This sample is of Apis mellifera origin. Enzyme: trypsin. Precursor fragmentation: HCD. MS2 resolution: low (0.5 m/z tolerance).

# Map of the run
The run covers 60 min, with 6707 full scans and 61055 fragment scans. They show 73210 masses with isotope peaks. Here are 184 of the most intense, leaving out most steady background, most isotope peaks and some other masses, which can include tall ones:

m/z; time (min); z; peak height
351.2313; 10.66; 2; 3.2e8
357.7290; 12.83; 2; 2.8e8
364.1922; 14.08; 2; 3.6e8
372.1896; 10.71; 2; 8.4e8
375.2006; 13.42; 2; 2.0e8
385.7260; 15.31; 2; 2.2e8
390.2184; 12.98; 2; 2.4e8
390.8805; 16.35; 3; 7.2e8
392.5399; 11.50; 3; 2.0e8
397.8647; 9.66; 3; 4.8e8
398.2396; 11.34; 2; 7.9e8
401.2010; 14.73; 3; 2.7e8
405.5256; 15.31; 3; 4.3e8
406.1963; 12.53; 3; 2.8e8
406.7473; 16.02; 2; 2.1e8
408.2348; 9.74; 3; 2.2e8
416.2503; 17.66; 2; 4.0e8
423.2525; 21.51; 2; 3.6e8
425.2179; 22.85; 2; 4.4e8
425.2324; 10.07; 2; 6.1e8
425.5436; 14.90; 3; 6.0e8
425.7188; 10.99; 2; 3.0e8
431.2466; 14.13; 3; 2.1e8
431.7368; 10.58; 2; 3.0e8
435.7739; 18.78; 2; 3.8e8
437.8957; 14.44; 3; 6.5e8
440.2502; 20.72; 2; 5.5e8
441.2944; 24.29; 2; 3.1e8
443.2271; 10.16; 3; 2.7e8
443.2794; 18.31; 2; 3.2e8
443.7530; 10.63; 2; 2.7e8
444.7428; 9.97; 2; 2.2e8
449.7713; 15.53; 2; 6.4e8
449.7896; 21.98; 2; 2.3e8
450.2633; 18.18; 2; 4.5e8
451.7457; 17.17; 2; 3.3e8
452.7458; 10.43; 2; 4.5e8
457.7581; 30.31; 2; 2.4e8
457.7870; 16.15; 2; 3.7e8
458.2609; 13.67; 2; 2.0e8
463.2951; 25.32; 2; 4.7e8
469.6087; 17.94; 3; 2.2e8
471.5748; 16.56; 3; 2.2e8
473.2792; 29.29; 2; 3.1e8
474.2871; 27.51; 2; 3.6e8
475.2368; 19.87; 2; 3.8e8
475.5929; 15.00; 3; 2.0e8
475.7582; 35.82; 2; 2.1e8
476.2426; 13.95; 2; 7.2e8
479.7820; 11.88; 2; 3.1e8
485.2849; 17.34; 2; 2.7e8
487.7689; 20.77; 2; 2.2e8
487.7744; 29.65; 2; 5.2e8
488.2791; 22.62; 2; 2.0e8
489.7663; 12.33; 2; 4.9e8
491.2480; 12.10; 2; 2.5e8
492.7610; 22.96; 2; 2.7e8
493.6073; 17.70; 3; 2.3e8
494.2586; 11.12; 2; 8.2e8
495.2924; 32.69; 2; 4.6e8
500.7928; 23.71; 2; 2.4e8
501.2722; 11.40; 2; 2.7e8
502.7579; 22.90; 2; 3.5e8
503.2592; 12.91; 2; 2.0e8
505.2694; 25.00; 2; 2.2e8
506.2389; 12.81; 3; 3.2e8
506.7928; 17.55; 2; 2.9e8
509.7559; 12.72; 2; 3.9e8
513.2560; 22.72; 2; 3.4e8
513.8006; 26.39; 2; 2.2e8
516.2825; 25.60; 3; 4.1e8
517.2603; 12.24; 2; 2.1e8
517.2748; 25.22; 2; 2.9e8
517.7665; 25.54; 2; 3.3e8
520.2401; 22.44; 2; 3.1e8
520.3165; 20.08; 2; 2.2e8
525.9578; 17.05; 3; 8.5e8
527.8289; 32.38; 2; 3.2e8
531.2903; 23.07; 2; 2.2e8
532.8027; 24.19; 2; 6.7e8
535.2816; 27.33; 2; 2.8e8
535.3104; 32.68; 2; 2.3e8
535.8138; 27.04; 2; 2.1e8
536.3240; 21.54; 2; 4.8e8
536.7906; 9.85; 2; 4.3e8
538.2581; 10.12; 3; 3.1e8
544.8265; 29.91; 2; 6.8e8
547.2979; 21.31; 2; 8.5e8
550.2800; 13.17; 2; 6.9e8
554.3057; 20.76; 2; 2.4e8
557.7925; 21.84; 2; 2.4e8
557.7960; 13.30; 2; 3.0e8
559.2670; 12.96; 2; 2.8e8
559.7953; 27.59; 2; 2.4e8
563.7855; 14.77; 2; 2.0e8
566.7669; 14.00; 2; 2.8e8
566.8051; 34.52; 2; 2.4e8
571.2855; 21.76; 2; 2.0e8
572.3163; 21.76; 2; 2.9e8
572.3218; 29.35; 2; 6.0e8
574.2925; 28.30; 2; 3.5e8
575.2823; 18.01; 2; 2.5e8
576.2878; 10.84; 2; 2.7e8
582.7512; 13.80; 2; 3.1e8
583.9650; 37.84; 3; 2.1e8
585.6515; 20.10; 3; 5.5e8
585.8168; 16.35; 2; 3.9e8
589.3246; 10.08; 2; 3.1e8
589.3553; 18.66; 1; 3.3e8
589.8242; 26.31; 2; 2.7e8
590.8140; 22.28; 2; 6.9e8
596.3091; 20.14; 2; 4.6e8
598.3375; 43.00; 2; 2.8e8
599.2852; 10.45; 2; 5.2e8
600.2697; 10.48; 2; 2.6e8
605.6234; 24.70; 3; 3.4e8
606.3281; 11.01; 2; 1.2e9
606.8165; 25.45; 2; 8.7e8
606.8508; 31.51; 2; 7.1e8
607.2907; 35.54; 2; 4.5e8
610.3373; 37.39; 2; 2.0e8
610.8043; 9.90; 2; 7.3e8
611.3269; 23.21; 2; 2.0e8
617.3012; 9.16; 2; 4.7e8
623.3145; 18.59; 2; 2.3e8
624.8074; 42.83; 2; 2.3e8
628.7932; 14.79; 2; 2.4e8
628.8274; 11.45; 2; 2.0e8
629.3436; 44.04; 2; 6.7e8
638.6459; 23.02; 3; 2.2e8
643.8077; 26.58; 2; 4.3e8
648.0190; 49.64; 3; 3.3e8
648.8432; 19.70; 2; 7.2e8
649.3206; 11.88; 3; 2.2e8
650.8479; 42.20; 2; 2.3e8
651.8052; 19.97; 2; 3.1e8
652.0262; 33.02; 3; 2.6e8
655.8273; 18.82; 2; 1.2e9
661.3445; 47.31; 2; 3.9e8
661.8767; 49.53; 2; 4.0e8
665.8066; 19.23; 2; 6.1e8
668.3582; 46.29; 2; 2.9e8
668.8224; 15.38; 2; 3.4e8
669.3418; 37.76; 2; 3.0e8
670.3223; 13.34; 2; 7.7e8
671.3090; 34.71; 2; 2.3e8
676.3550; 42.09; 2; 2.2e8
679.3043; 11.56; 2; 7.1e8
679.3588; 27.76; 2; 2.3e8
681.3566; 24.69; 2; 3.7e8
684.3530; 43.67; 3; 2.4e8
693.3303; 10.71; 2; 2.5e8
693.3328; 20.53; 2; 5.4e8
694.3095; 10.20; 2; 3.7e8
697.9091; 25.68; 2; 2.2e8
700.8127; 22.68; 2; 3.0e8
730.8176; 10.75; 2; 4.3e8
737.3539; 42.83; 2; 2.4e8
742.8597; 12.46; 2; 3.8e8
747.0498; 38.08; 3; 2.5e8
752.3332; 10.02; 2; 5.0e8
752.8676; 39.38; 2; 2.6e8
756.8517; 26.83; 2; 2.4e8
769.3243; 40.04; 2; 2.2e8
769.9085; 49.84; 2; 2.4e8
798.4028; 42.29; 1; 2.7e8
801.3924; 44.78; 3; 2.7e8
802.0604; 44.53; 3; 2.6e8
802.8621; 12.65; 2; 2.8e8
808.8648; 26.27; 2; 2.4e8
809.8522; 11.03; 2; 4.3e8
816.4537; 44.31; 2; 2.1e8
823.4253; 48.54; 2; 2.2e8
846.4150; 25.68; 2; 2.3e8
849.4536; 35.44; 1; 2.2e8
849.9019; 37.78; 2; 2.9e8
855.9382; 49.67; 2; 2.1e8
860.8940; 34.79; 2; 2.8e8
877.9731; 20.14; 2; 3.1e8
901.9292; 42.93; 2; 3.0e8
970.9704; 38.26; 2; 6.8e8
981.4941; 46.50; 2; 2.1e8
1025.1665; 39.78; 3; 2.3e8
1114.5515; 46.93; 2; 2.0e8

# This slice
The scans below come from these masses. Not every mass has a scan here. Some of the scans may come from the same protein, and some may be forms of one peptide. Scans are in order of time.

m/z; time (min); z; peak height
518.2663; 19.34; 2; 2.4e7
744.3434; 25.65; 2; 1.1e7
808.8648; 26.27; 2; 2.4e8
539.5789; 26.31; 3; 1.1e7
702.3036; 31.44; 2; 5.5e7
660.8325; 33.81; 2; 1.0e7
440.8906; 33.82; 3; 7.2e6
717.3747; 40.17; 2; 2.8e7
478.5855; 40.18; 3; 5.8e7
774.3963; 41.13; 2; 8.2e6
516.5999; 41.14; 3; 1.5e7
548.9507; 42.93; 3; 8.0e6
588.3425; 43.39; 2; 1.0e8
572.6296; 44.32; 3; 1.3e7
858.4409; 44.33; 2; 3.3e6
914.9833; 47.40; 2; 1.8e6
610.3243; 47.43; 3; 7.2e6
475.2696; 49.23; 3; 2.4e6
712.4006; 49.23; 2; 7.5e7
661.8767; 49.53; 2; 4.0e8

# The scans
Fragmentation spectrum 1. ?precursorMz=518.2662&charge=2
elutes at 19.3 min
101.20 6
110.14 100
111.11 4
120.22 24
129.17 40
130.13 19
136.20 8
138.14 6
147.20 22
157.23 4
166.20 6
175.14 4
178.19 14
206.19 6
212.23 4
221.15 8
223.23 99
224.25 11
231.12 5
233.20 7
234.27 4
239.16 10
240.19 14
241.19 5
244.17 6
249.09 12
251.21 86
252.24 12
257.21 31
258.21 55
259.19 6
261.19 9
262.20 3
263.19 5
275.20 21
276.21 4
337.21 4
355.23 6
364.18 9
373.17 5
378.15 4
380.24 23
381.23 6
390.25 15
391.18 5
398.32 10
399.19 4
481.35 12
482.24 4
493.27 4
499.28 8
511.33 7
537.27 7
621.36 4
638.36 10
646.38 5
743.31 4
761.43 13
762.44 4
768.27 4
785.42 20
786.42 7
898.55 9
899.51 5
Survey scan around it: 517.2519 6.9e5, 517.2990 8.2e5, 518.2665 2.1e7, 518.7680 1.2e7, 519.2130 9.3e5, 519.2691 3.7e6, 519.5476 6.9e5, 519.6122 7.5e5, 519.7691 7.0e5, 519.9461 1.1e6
Annotated peaks:
immonium F	120.22
y1-H2O	129.17
y1	147.20
a2	223.23
b2-H2O	233.20
b2	251.21
y2-H2O	257.21
y2-NH3	258.21
y2	275.20
y3-NH3	373.17
b3-H2O	380.24
b3-H2O M+1	381.23
y3	390.25
y3 M+1	391.18
b3	398.32
b3 M+1	399.19
b4-H2O	481.35
b4-H2O M+1	482.24
b4	499.28
y4	537.27
y5-NH3	621.36
y5	638.36
b5	646.38
b6-H2O	743.31
b6	761.43
b6 M+1	762.44
y6	785.42
y6 M+1	786.42
y7	898.55
y7 M+1	899.51
Candidates, best first:
  HLFTFDQK - 99%

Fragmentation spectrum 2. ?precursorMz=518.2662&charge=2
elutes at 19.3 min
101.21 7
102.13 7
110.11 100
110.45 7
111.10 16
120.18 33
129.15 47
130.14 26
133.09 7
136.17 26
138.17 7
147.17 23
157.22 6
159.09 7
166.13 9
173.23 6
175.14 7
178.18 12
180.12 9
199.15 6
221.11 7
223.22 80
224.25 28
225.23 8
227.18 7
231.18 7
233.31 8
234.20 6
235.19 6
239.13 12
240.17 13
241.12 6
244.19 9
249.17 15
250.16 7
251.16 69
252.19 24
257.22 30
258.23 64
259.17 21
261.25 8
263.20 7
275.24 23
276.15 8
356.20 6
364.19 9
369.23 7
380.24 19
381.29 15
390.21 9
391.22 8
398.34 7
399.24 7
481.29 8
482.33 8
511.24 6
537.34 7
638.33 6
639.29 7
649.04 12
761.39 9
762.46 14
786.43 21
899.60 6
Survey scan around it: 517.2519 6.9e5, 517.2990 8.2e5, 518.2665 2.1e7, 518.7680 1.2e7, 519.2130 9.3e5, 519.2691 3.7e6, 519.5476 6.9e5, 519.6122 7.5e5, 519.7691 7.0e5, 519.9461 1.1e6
Same precursor as scan 1 and at about the same time. Shared peaks include scan 1's b2, b3, b6, y1, y2, y3, y4 and y5.
Annotated peaks:
immonium F	120.18
y1-H2O	129.15
y1	147.17
a2	223.22
b2-H2O	233.31
b2	251.16
y2-H2O	257.22
y2-NH3	258.23
y2	275.24
b3-H2O	380.24
y3	390.21
b3	398.34
b4-H2O	481.29
y4	537.34
y5	638.33
b6	761.39
Candidates, best first:
  HLFTFDQK - 99%

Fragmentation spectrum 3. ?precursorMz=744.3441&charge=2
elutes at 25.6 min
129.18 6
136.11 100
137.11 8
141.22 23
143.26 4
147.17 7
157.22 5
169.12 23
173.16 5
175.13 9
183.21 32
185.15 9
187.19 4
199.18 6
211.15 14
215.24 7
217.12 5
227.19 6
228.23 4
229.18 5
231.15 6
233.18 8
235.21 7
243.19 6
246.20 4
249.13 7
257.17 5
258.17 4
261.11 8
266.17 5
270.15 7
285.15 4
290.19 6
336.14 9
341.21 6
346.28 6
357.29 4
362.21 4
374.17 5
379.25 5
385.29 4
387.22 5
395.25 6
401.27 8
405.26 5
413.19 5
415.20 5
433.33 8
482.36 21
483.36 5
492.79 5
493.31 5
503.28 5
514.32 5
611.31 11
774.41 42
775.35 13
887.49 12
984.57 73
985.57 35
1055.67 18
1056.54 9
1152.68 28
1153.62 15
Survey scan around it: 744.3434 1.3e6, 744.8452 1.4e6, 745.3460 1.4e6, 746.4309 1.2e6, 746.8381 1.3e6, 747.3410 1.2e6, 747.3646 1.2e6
Annotated peaks:
immonium Y	136.11
y1-H2O	157.22
b2	173.16
y1	175.13
y2-NH3	215.24
b3	336.14
y3	395.25
a4	405.26
b4-H2O	415.20
b4	433.33
y4	482.36
y4 M+1	483.36
y8++	492.79
y5	611.31
y6	774.41
y6 M+1	775.35
y7	887.49
y8	984.57
y8 M+1	985.57
y9	1055.67
y9 M+1	1056.54
y10	1152.68
y10 M+1	1153.62
Candidates, best first:
  GDYPAPIYESYGR - 99%

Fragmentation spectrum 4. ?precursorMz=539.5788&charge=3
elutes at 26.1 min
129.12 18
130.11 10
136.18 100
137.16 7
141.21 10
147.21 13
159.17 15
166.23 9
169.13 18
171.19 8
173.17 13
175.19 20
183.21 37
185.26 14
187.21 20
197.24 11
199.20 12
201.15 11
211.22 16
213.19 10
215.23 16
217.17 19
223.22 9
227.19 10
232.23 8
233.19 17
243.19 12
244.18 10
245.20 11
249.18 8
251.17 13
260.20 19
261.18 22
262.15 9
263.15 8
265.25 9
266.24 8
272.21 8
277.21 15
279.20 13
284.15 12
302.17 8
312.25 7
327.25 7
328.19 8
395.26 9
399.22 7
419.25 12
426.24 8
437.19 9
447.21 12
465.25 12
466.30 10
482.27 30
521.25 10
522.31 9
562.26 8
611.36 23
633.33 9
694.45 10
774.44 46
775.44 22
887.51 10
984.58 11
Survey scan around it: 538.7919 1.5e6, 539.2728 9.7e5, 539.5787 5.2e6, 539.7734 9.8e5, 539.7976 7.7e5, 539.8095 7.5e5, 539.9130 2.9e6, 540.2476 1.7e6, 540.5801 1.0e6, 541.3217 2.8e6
Compared with scan 3, the neutral mass is about 129.04 Da heavier. Shared peaks include that scan's y1, y3, y4, y5, y6, y7 and y8. Shifted by that mass: scan 3's b2 to 302.17 (b3 here), b3 to 465.25 (b4 here), b4 to 562.26 (b5 here).
Annotated peaks:
immonium Y	136.18
a2	159.17
b2-H2O	169.13
y1	175.19
b2	187.21
y2-NH3	215.23
y2	232.23
b3-H2O	284.15
b3	302.17
y3	395.26
b4-H2O	447.21
b4	465.25
y4	482.27
b5	562.26
y5	611.36
b6	633.33
y6	774.44
y6 M+1	775.44
y7	887.51
y8	984.58
Candidates, best first:
  EGDYPAPIYESYGR - 99%

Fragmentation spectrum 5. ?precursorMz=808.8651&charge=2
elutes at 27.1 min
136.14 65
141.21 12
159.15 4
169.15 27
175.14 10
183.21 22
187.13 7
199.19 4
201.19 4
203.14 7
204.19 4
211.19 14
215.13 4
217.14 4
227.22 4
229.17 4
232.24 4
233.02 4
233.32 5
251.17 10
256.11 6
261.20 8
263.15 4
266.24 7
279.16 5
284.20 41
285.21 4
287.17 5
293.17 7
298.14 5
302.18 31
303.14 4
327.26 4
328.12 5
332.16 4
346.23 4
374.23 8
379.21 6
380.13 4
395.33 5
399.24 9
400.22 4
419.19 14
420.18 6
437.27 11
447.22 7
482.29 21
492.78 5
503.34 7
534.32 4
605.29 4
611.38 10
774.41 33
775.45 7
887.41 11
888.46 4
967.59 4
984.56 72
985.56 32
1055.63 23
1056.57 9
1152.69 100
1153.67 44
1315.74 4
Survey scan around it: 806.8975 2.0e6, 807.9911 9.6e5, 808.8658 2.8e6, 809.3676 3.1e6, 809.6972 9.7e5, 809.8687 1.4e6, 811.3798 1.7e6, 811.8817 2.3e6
Same neutral mass as scan 4, at another charge. Shared peaks include scan 4's y1, y2, y3, y4, y5, y6, y7 and y8.
Annotated peaks:
immonium Y	136.14
a2	159.15
b2-H2O	169.15
y1	175.14
b2	187.13
y2-NH3	215.13
y2	232.24
b3-H2O	284.20
b3	302.18
y3	395.33
a4	437.27
b4-H2O	447.22
y4	482.29
y8++	492.78
a5	534.32
a6	605.29
y5	611.38
y6	774.41
y6 M+1	775.45
y7	887.41
y7 M+1	888.46
y8-NH3	967.59
y8	984.56
y8 M+1	985.56
y9	1055.63
y9 M+1	1056.57
y10	1152.69
y10 M+1	1153.67
y11	1315.74
Candidates, best first:
  EGDYPAPIYESYGR - 99%

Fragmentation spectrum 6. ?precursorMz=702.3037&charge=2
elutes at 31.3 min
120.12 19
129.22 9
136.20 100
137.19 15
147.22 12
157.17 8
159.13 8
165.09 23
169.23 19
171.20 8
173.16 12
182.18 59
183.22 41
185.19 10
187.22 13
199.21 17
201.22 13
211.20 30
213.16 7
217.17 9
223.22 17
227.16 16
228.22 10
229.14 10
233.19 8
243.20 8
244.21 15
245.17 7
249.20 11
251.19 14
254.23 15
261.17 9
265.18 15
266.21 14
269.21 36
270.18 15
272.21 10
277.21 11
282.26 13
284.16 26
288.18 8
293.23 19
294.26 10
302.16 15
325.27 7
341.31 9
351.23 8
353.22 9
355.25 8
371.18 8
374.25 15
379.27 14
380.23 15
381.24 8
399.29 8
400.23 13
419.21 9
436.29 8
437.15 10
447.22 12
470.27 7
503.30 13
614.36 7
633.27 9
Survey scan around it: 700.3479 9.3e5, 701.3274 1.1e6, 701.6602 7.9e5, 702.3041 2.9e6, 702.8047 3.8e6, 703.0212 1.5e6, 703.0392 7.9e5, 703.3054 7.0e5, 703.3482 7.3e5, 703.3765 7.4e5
Relative to scan 4, the neutral mass is about 213.12 Da lighter. Recurring here: that scan's b2, b3 and b6. Shifted by that mass: scan 4's y3 to 182.18 (y1 here), y4 to 269.21 (y2 here).
Annotated peaks:
immonium Y	136.20
a2	159.13
b2-H2O	169.23
y1	182.18
b2	187.22
y2	269.21
b3-H2O	284.16
b3	302.16
a4	437.15
b4-H2O	447.22
b6	633.27
Candidates, best first:
  EGDYPAPIYESY - 80%

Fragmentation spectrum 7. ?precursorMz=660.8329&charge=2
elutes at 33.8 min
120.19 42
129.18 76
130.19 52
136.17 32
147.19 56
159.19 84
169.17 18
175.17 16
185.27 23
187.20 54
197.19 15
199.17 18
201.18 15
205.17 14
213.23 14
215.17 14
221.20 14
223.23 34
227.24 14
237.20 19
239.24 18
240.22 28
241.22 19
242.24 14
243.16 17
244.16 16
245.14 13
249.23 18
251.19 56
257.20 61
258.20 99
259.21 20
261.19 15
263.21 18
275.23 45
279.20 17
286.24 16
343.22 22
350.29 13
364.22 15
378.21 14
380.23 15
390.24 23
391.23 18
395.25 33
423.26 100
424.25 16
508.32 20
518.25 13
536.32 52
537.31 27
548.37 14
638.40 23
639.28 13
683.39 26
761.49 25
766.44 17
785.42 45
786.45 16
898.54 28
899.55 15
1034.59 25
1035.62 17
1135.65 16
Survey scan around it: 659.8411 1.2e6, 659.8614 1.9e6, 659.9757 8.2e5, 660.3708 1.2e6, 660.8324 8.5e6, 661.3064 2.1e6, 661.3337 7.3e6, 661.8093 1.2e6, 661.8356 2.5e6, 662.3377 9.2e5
Against scan 1, the neutral mass is about 285.13 Da heavier. Shared peaks include that scan's y1, y2, y3, y4, y5, y6 and y7. Shifted by that mass: scan 1's b2 to 536.32 (b5 here), b3 to 683.39 (b6 here).
Annotated peaks:
immonium F	120.19
y1-H2O	129.18
y1	147.19
a2	159.19
b2-H2O	169.17
b2	187.20
y2-H2O	257.20
a3	258.20
y2	275.23
b3	286.24
y3	390.24
a4	395.25
b4	423.26
b4 M+1	424.25
a5	508.32
b5-H2O or y8++	518.25
b5	536.32
y4	537.31
y5	638.40
b6	683.39
b7-H2O	766.44
y6	785.42
y6 M+1	786.45
y7	898.54
y7 M+1	899.55
y8	1035.62
Candidates, best first:
  DAVHLFTFDQK - 99%

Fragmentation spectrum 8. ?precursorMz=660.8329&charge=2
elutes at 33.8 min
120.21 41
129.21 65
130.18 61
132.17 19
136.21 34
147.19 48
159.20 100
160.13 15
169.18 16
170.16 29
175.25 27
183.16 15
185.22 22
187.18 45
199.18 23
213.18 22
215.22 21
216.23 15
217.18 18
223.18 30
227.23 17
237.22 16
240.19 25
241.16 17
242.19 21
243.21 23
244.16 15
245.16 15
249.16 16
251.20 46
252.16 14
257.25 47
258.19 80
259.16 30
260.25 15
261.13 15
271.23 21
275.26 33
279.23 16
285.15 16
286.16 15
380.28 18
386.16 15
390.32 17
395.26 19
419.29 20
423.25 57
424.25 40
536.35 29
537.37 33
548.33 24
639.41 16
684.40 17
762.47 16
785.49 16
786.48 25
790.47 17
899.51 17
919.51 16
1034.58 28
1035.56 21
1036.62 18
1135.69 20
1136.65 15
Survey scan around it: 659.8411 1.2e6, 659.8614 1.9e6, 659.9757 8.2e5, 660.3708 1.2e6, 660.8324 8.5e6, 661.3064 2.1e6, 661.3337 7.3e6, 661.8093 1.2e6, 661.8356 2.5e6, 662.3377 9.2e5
The same precursor as scan 7 and at about the same time. The peaks in common include scan 7's b4, b5, y1, y2, y3, y4, y6 and y8.
Annotated peaks:
immonium F	120.21
y1-H2O	129.21
y1	147.19
a2	159.20
b2-H2O	169.18
b2	187.18
y2-H2O	257.25
a3	258.19
y2	275.26
y3	390.32
a4	395.26
b4	423.25
b5	536.35
y4	537.37
y6	785.49
y8	1035.56
Candidates, best first:
  DAVHLFTFDQK - 99%

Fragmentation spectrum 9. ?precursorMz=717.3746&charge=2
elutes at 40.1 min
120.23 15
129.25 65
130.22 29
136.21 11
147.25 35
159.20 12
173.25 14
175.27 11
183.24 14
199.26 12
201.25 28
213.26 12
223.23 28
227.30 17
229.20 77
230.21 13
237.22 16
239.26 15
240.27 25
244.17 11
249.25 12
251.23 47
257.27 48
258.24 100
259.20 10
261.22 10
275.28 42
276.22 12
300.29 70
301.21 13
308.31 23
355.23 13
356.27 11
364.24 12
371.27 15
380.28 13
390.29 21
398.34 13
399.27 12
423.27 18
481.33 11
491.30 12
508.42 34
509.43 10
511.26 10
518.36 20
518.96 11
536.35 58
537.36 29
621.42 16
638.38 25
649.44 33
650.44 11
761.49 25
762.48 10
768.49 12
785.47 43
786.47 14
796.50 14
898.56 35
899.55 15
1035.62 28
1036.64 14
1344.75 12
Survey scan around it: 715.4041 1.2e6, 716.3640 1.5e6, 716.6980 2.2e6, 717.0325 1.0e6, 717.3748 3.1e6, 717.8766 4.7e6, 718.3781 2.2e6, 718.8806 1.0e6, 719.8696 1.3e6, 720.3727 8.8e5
Compared with scan 7, the neutral mass is about 113.08 Da heavier. The peaks in common include scan 7's y1, y2, y3, y4, y5, y6, y7 and y8. Shifted by that mass: scan 7's b2 to 300.29 (b3 here), b3 to 399.27 (b4 here), b4 to 536.35 (b5 here), b5 to 649.44 (b6 here), b6 to 796.50 (b7 here).
Annotated peaks:
immonium F	120.23
y1-H2O	129.25
y1	147.25
a2	201.25
b2	229.20
y2-H2O	257.27
y2-NH3	258.24
y2	275.28
b3	300.29
a4	371.27
y3	390.29
b4	399.27
a5	508.42
b5-H2O	518.36
b5	536.35
y4	537.36
a6 or y5-NH3	621.42
y5	638.38
b6	649.44
b6 M+1	650.44
y6-NH3 or a7	768.49
y6	785.47
y6 M+1	786.47
b7	796.50
y7	898.56
y7 M+1	899.55
y8	1035.62
y8 M+1	1036.64
Candidates, best first:
  IDAVHLFTFDQK - 99%

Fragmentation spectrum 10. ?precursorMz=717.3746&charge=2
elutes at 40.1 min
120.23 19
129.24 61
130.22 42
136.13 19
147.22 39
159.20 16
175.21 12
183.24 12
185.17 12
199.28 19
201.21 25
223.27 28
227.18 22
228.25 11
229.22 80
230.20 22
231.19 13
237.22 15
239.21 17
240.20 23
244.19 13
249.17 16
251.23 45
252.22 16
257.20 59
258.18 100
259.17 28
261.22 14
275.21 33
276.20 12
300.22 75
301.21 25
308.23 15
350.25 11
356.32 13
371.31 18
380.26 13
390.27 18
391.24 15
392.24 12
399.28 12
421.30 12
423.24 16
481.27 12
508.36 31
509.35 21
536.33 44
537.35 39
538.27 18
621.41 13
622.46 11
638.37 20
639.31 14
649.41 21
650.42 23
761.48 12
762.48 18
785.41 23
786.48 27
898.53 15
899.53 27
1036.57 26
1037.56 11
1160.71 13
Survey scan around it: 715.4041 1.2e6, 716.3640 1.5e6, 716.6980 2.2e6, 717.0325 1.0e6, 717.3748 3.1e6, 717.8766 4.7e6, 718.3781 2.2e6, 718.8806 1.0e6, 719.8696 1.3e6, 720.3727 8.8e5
The same precursor as scan 9 and at about the same time. The peaks in common include that scan's b6, y1, y2, y3, y4, y5, y6 and y7.
Annotated peaks:
immonium F	120.23
y1-H2O	129.24
y1	147.22
a2	201.21
b2	229.22
y2-H2O	257.20
y2-NH3	258.18
y2	275.21
b3	300.22
a4	371.31
y3	390.27
b4	399.28
a5	508.36
b5	536.33
y4	537.35
y4 M+1	538.27
a6 or y5-NH3	621.41
y5	638.37
b6	649.41
y6	785.41
y7	898.53
Candidates, best first:
  IDAVHLFTFDQK - 99%

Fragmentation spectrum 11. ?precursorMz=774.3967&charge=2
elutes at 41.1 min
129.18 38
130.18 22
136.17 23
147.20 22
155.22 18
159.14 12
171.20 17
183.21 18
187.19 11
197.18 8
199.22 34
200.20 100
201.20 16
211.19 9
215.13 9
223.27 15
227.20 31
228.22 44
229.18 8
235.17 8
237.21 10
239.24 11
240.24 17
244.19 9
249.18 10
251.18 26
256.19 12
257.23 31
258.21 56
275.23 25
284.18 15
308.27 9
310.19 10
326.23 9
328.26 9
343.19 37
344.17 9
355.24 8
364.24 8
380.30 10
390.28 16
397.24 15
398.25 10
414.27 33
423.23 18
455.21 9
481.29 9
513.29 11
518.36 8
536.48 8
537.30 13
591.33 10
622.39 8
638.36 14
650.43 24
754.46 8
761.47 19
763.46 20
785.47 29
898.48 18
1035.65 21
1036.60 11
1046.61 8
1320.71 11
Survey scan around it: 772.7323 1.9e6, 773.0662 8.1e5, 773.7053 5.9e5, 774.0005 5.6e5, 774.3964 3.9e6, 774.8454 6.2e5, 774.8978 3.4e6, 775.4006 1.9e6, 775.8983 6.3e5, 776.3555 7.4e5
Against scan 9, the neutral mass is about 114.04 Da heavier. The peaks in common include scan 9's y1, y2, y3, y4, y5, y6, y7 and y8. Shifted by that mass: that scan's b2 to 343.19 (b3 here), b3 to 414.27 (b4 here), b4 to 513.29 (b5 here), b5 to 650.43 (b6 here), b6 to 763.46 (b7 here).
Annotated peaks:
y1-H2O	129.18
y1	147.20
a2	200.20
b2-NH3	211.19
b2	228.22
y2-H2O	257.23
y2-NH3	258.21
y2	275.23
b3-NH3	326.23
b3	343.19
y3	390.28
b4-NH3	397.24
b4	414.27
b5	513.29
y8++	518.36
y4	537.30
a6	622.39
y5	638.36
b6	650.43
b7	763.46
y6	785.47
y7	898.48
y8	1035.65
y8 M+1	1036.60
y11	1320.71
Candidates, best first:
  NIDAVHLFTFDQK - 99%

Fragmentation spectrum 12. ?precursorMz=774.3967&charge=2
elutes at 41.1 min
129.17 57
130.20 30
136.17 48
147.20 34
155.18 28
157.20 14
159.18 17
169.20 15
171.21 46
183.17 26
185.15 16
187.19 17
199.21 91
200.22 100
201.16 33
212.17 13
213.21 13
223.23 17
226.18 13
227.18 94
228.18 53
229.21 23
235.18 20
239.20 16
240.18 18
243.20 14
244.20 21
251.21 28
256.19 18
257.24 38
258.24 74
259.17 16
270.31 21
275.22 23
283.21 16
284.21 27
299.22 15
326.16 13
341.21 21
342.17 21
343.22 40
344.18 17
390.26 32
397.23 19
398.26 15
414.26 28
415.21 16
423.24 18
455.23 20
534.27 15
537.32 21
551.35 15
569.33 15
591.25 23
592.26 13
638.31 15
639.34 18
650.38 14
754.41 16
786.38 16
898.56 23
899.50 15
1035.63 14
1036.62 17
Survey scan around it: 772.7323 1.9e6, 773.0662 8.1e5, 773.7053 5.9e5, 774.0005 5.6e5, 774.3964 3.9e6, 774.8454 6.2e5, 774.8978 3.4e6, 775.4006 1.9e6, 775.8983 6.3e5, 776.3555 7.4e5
Same precursor as scan 11 and at about the same time. The peaks in common include that scan's b6, y1, y2, y3, y4, y5, y7 and y8.
Annotated peaks:
y1-H2O	129.17
y1	147.20
a2	200.22
y2-H2O	257.24
y2-NH3	258.24
y2	275.22
b3-NH3	326.16
b3	343.22
y3	390.26
b4-NH3	397.23
b4	414.26
y4	537.32
y5	638.31
b6	650.38
y7	898.56
y7 M+1	899.50
y8	1035.63
Candidates, best first:
  NIDAVHLFTFDQK - 99%

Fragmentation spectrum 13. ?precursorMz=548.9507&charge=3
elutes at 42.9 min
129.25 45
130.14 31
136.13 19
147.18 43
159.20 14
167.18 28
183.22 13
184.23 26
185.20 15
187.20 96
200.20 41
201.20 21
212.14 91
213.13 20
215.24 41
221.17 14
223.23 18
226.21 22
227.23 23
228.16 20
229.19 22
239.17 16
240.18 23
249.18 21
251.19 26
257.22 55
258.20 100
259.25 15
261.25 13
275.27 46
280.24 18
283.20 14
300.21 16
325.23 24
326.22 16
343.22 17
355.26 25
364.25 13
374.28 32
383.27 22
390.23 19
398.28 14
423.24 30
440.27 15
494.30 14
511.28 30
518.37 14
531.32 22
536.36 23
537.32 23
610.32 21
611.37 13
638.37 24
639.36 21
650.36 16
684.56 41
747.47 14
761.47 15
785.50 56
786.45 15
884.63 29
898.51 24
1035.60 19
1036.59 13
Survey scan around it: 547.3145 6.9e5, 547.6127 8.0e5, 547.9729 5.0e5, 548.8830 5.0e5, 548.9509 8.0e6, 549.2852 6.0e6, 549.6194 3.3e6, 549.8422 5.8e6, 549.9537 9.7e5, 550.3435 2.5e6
Compared with scan 11, the neutral mass is about 97.05 Da heavier. Recurring here: scan 11's y2, y3, y4, y5, y6, y7, y8 and y8++. Shifted by that mass: scan 11's b2 to 325.23 (b3 here), b3 to 440.27 (b4 here), b4 to 511.28 (b5 here), b5 to 610.32 (b6 here), b6 to 747.47 (b7 here).
Annotated peaks:
y1	147.18
a2	184.23
b2	212.14
y2-H2O	257.22
y2-NH3	258.20
y2	275.27
b3	325.23
b7++	374.28
y3	390.23
b4-NH3	423.24
b4	440.27
b5-NH3	494.30
b5	511.28
y8++	518.37
y4	537.32
b6	610.32
y5	638.37
b7	747.47
y6	785.50
y6 M+1	786.45
y7	898.51
y8	1035.60
y8 M+1	1036.59
Candidates, best first:
  PNIDAVHLFTFDQK - 99%

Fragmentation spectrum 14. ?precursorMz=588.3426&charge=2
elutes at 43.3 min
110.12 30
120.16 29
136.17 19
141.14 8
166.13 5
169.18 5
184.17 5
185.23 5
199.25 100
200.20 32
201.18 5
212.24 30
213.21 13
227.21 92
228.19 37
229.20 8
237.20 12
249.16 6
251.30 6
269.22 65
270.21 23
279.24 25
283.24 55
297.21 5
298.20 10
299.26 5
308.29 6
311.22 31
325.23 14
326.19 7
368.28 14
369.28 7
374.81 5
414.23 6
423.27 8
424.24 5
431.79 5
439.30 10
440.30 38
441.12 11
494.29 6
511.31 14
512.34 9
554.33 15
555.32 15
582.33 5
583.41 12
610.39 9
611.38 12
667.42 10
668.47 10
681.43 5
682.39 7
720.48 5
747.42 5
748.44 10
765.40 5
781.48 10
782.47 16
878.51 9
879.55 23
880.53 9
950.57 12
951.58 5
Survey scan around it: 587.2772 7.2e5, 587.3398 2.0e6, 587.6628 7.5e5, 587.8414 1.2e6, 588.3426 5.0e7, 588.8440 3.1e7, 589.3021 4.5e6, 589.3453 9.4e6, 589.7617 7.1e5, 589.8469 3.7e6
Annotated peaks:
immonium H	110.12
a2	199.25
b2	227.21
y2-H2O	251.30
y2	269.22
b3	298.20
y3	368.28
y4	439.30
y5	554.33
y6	667.42
b7-NH3	720.48
y7	781.48
y8	878.51
Candidates, best first:
  LLAPNIDAVHL - 99%

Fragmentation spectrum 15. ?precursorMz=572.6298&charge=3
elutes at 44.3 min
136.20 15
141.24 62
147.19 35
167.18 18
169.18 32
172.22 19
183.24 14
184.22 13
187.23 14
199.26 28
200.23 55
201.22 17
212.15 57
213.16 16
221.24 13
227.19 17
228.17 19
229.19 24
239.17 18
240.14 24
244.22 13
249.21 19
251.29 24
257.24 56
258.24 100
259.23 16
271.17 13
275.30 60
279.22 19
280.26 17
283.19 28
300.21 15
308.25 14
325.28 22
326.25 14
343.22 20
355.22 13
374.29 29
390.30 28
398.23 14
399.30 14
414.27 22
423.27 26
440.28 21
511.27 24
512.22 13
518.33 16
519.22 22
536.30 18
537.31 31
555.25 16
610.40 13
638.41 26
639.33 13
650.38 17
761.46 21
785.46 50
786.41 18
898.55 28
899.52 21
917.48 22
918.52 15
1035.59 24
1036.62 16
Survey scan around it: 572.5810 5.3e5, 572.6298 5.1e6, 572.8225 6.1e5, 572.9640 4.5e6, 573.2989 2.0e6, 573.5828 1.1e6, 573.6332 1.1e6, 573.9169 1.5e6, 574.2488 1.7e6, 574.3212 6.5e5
Against scan 13, this peptide measures about 71.04 Da heavier. Shared peaks include scan 13's y2, y3, y4, y5, y6, y7, y8 and y8++. Moved by the same mass: scan 13's b2 to 283.19 (b3 here), b4 to 511.27 (b5 here).
Annotated peaks:
a2	141.24
y1	147.19
b2	169.18
y2-H2O	257.24
y2-NH3	258.24
y2	275.30
b3	283.19
y3	390.30
b5	511.27
y8++	518.33
y4	537.31
y5	638.41
y5 M+1	639.33
y6	785.46
y6 M+1	786.41
y7	898.55
y8	1035.59
y8 M+1	1036.62
Candidates, best first:
  APNIDAVHLFTFDQK - 99%

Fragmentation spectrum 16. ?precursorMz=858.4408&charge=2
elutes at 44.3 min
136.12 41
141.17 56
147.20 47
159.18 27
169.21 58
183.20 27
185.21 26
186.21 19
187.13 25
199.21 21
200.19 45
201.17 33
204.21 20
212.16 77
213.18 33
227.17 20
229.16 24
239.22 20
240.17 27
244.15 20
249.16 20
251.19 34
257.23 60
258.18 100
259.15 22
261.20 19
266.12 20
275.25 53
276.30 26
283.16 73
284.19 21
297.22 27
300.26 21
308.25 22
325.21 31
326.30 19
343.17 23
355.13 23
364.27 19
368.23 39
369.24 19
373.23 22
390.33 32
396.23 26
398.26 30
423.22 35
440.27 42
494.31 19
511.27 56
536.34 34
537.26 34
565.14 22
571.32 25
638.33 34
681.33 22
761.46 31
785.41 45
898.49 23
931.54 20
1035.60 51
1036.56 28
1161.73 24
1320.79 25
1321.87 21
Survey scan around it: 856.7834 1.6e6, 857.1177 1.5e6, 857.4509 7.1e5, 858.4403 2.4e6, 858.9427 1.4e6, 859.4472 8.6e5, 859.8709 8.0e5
Same neutral mass as scan 15, in a different charge state and at about the same time. Shared peaks include scan 15's y1, y2, y3, y4, y5, y6, y7 and y8.
Annotated peaks:
a2	141.17
y1	147.20
b2	169.21
y2-H2O	257.23
y2-NH3	258.18
b3-NH3	266.12
y2	275.25
b3	283.16
y3-NH3	373.23
y3	390.33
b4	396.23
b5-NH3	494.31
b5	511.27
y4	537.26
y5	638.33
b7	681.33
y6	785.41
y7	898.49
b9	931.54
y8	1035.60
y8 M+1	1036.56
b11-H2O	1161.73
y11	1320.79
y11 M+1	1321.87
Candidates, best first:
  APNIDAVHLFTFDQK - 99%

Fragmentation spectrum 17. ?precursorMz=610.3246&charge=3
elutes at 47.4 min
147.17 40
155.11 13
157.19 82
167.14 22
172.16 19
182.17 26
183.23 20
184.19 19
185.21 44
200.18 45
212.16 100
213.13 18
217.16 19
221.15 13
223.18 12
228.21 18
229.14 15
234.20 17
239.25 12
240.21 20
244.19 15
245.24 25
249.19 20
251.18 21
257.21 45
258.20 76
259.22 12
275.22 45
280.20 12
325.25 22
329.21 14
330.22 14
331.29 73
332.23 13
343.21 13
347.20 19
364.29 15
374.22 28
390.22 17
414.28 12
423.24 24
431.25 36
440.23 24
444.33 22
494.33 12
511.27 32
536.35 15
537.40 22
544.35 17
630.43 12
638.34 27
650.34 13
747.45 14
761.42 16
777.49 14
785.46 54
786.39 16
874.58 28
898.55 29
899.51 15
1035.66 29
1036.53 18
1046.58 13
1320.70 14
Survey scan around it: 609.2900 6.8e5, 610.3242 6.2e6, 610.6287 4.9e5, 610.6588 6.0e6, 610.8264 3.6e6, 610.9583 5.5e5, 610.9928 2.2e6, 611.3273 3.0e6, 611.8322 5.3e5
Compared with scan 15, the neutral mass is about 113.08 Da heavier. Shared peaks include that scan's y1, y2, y3, y4, y5, y6, y7 and y8.
Annotated peaks:
y1	147.17
a2	157.19
b2-H2O	167.14
b2	185.21
y2-H2O	257.21
y2-NH3	258.20
y2	275.22
y3	390.22
y4	537.40
y5	638.34
y6	785.46
y6 M+1	786.39
y7	898.55
y7 M+1	899.51
y8	1035.66
y8 M+1	1036.53
y11	1320.70
Candidates, best first:
  LAPNIDAVHLFTFDQK - 99%

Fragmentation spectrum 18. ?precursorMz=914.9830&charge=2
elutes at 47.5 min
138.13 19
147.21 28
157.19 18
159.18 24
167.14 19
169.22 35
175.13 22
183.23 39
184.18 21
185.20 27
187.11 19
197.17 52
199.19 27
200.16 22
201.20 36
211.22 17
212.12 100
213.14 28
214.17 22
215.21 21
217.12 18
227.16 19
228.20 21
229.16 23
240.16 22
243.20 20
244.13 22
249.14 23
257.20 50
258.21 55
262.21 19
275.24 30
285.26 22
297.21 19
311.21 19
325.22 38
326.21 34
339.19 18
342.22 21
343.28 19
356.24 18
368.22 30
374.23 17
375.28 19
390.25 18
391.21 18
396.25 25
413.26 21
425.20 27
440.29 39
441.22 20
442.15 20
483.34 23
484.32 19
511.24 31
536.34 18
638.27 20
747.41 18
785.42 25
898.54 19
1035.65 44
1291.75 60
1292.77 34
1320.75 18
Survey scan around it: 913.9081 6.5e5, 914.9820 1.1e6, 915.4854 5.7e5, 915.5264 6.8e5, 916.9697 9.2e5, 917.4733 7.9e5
Same neutral mass as scan 17, in a different charge state and at about the same time. Shared peaks include scan 17's y1, y2, y3, y5, y6, y7, y8 and y11.
Annotated peaks:
y1	147.21
a2	157.19
b2-H2O	167.14
b2	185.20
y2-H2O	257.20
y2-NH3	258.21
y2	275.24
a4	368.22
y3	390.25
b4	396.25
y5	638.27
y6	785.42
y7	898.54
y8	1035.65
y11	1320.75
Candidates, best first:
  LAPNIDAVHLFTFDQK - 99%

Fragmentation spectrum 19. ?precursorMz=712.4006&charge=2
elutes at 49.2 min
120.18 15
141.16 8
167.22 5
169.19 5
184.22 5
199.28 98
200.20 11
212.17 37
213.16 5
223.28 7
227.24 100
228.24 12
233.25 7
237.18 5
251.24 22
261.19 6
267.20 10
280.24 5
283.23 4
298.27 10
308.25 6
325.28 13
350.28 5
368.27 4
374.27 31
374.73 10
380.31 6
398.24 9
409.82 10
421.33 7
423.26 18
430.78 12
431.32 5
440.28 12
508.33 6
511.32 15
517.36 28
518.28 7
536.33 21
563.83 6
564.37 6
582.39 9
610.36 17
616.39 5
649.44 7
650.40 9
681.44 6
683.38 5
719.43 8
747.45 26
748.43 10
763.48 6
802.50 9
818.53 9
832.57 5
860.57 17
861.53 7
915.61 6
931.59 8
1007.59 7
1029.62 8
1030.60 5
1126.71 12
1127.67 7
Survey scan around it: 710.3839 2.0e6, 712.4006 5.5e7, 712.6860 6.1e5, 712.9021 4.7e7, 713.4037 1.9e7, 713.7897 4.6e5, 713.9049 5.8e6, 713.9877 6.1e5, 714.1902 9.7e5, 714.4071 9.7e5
Compared with scan 14, this peptide measures about 248.12 Da heavier. The peaks in common include that scan's b2 and b3. Moved by the same mass: scan 14's y2 to 517.36 (y4 here), y3 to 616.39 (y5 here), y5 to 802.50 (y7 here), y6 to 915.61 (y8 here), y7 to 1029.62 (y9 here).
Annotated peaks:
a2	199.28
b2	227.24
y2	267.20
b3-H2O	280.24
b3	298.27
y3	380.31
y4	517.36
y4 M+1	518.28
y10++	563.83
y5	616.39
b7-H2O	719.43
y7	802.50
y8	915.61
y9	1029.62
y9 M+1	1030.60
y10	1126.71
y10 M+1	1127.67
Candidates, best first:
  LLAPNIDAVHLFT - 99%

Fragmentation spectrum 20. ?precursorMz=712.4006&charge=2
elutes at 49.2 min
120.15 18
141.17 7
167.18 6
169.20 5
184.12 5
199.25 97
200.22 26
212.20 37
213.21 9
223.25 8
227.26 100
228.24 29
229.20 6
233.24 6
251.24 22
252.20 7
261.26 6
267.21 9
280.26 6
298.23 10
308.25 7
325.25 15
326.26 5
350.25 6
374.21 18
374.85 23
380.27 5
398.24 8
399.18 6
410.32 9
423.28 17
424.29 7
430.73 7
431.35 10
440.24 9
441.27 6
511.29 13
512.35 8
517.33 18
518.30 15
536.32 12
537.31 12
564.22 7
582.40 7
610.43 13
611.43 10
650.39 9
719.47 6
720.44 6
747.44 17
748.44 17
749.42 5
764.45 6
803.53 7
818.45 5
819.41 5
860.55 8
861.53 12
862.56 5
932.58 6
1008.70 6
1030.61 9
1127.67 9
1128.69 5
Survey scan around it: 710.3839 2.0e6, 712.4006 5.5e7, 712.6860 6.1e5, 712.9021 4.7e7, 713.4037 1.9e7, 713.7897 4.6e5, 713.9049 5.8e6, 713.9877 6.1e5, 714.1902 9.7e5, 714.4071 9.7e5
The same precursor as scan 19 and at about the same time. Shared peaks include that scan's b2, b3, y2, y3 and y4.
Annotated peaks:
a2	199.25
b2	227.26
y2	267.21
b3-H2O	280.26
b3	298.23
y3	380.27
y4	517.33
b7-H2O	719.47
Candidates, best first:
  LLAPNIDAVHLFT - 99%

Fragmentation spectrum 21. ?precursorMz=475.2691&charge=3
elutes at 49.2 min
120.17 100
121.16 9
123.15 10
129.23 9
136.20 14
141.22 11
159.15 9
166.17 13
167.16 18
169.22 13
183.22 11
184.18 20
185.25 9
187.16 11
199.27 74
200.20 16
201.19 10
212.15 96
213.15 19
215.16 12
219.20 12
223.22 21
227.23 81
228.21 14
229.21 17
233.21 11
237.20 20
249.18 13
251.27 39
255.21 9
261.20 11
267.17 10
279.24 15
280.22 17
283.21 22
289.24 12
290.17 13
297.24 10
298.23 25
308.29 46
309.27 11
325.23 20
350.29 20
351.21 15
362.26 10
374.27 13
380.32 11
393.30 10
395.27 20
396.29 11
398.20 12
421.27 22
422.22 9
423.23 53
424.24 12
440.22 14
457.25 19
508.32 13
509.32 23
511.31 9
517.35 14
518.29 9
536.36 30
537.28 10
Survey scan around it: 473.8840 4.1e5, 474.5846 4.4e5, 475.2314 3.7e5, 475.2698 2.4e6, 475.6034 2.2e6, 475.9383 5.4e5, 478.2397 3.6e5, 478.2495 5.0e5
The same neutral mass as scan 19, in a different charge state and at about the same time. Shared peaks include that scan's b2, b3, y2, y3 and y4.
Annotated peaks:
a2	199.27
b2	227.23
y2-H2O	249.18
y2	267.17
b3-H2O	280.22
b3	298.23
y3-H2O	362.26
y3	380.32
b4	395.27
b5	509.32
y4	517.35
Candidates, best first:
  LLAPNIDAVHLFT - 99%

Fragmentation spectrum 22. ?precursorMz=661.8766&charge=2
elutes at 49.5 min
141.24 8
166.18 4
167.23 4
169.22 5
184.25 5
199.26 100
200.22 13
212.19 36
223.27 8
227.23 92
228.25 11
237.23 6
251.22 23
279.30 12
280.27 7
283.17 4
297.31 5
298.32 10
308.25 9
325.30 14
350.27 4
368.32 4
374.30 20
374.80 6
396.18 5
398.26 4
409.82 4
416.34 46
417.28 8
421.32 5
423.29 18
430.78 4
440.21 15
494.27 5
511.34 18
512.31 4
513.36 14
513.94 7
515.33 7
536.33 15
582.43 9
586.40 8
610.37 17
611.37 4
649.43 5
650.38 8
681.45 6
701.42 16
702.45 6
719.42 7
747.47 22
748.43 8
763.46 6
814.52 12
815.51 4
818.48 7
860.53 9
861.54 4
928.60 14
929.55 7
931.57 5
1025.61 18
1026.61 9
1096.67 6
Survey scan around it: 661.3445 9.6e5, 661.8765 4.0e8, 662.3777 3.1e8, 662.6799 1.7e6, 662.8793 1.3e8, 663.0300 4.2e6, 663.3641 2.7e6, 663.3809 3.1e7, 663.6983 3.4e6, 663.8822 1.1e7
Compared with scan 21, this peptide measures about 101.05 Da lighter. Recurring here: that scan's b2 and b3. Moved by the same mass: that scan's y2 to 166.18 (y1 here), y3 to 279.30 (y2 here), y4 to 416.34 (y3 here).
Annotated peaks:
y1	166.18
a2	199.26
b2	227.23
y2	279.30
b3	298.32
y3-H2O	398.26
y3	416.34
y3 M+1	417.28
y9++	513.36
y4	515.33
y5	586.40
y6	701.42
y6 M+1	702.45
b7-H2O	719.42
y7	814.52
y7 M+1	815.51
y8	928.60
y8 M+1	929.55
y9	1025.61
y10	1096.67
Candidates, best first:
  LLAPNIDAVHLF - 99%

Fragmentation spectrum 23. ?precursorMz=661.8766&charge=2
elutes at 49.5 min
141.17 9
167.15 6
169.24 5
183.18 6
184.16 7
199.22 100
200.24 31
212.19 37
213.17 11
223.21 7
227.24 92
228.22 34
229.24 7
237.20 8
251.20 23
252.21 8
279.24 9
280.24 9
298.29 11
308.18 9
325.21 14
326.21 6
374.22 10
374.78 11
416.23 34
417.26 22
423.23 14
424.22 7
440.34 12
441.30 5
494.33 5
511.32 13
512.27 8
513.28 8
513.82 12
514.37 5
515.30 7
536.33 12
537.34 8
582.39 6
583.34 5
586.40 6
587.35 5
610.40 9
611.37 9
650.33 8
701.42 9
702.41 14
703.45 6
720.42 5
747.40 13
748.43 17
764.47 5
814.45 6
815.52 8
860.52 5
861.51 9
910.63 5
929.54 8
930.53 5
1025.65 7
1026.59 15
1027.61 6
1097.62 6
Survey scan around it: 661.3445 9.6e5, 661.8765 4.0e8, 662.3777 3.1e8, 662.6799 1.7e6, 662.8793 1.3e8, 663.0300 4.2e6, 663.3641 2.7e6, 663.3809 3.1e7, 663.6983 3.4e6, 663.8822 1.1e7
Same precursor as scan 22 and at about the same time. Shared peaks include that scan's b3, y2, y3, y4, y5, y6, y7 and y9.
Annotated peaks:
a2	199.22
b2	227.24
y2	279.24
b3-H2O	280.24
b3	298.29
y3	416.23
y4	515.30
y5	586.40
y6	701.42
b7-NH3	720.42
y7	814.45
y8-H2O	910.63
y9	1025.65
b10-H2O	1026.59
Candidates, best first:
  LLAPNIDAVHLF - 99%

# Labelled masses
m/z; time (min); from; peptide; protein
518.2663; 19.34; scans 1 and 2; HLFTFDQK; Chitinase-like protein EN03 isoform X1 (A0A7M7IRR6)
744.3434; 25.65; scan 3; GDYPAPIYESYGR; Chitinase-like protein EN03 isoform X1 (A0A7M7IRR6)
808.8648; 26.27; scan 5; EGDYPAPIYESYGR; Chitinase-like protein EN03 isoform X1 (A0A7M7IRR6)
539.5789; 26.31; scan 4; EGDYPAPIYESYGR; Chitinase-like protein EN03 isoform X1 (A0A7M7IRR6)
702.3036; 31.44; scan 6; EGDYPAPIYESY (uncertain); Chitinase-like protein EN03 isoform X1 (A0A7M7IRR6), if the peptide is right
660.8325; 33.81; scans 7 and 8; DAVHLFTFDQK; Chitinase-like protein EN03 isoform X1 (A0A7M7IRR6)
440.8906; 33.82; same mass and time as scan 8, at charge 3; DAVHLFTFDQK; Chitinase-like protein EN03 isoform X1 (A0A7M7IRR6)
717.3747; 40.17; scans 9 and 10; IDAVHLFTFDQK; Chitinase-like protein EN03 isoform X1 (A0A7M7IRR6)
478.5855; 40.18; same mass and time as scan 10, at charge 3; IDAVHLFTFDQK; Chitinase-like protein EN03 isoform X1 (A0A7M7IRR6)
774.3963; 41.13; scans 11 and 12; NIDAVHLFTFDQK; Chitinase-like protein EN03 isoform X1 (A0A7M7IRR6)
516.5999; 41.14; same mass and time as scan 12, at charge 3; NIDAVHLFTFDQK; Chitinase-like protein EN03 isoform X1 (A0A7M7IRR6)
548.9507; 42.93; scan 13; PNIDAVHLFTFDQK; Chitinase-like protein EN03 isoform X1 (A0A7M7IRR6)
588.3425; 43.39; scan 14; LLAPNIDAVHL; Chitinase-like protein EN03 isoform X1 (A0A7M7IRR6)
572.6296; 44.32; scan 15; APNIDAVHLFTFDQK; Chitinase-like protein EN03 isoform X1 (A0A7M7IRR6)
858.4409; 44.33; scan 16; APNIDAVHLFTFDQK; Chitinase-like protein EN03 isoform X1 (A0A7M7IRR6)
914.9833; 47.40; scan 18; LAPNIDAVHLFTFDQK; Chitinase-like protein EN03 isoform X1 (A0A7M7IRR6)
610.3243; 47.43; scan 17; LAPNIDAVHLFTFDQK; Chitinase-like protein EN03 isoform X1 (A0A7M7IRR6)
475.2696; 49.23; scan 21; LLAPNIDAVHLFT; Chitinase-like protein EN03 isoform X1 (A0A7M7IRR6)
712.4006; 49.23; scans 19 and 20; LLAPNIDAVHLFT; Chitinase-like protein EN03 isoform X1 (A0A7M7IRR6)
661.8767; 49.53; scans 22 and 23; LLAPNIDAVHLF; Chitinase-like protein EN03 isoform X1 (A0A7M7IRR6)

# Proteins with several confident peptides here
- Scans 1, 2, 3, 4, 5, 7, 8, 9, 10, 11, 12, 13, 14, 15, 16, 17, 18, 19, 20, 21, 22 and 23: 12 peptides of Chitinase-like protein EN03 isoform X1 (LOC413324, A0A7M7IRR6). These scans cover residues 237-253 and 261-274 of its 444 residues. Scan 6 may belong here too.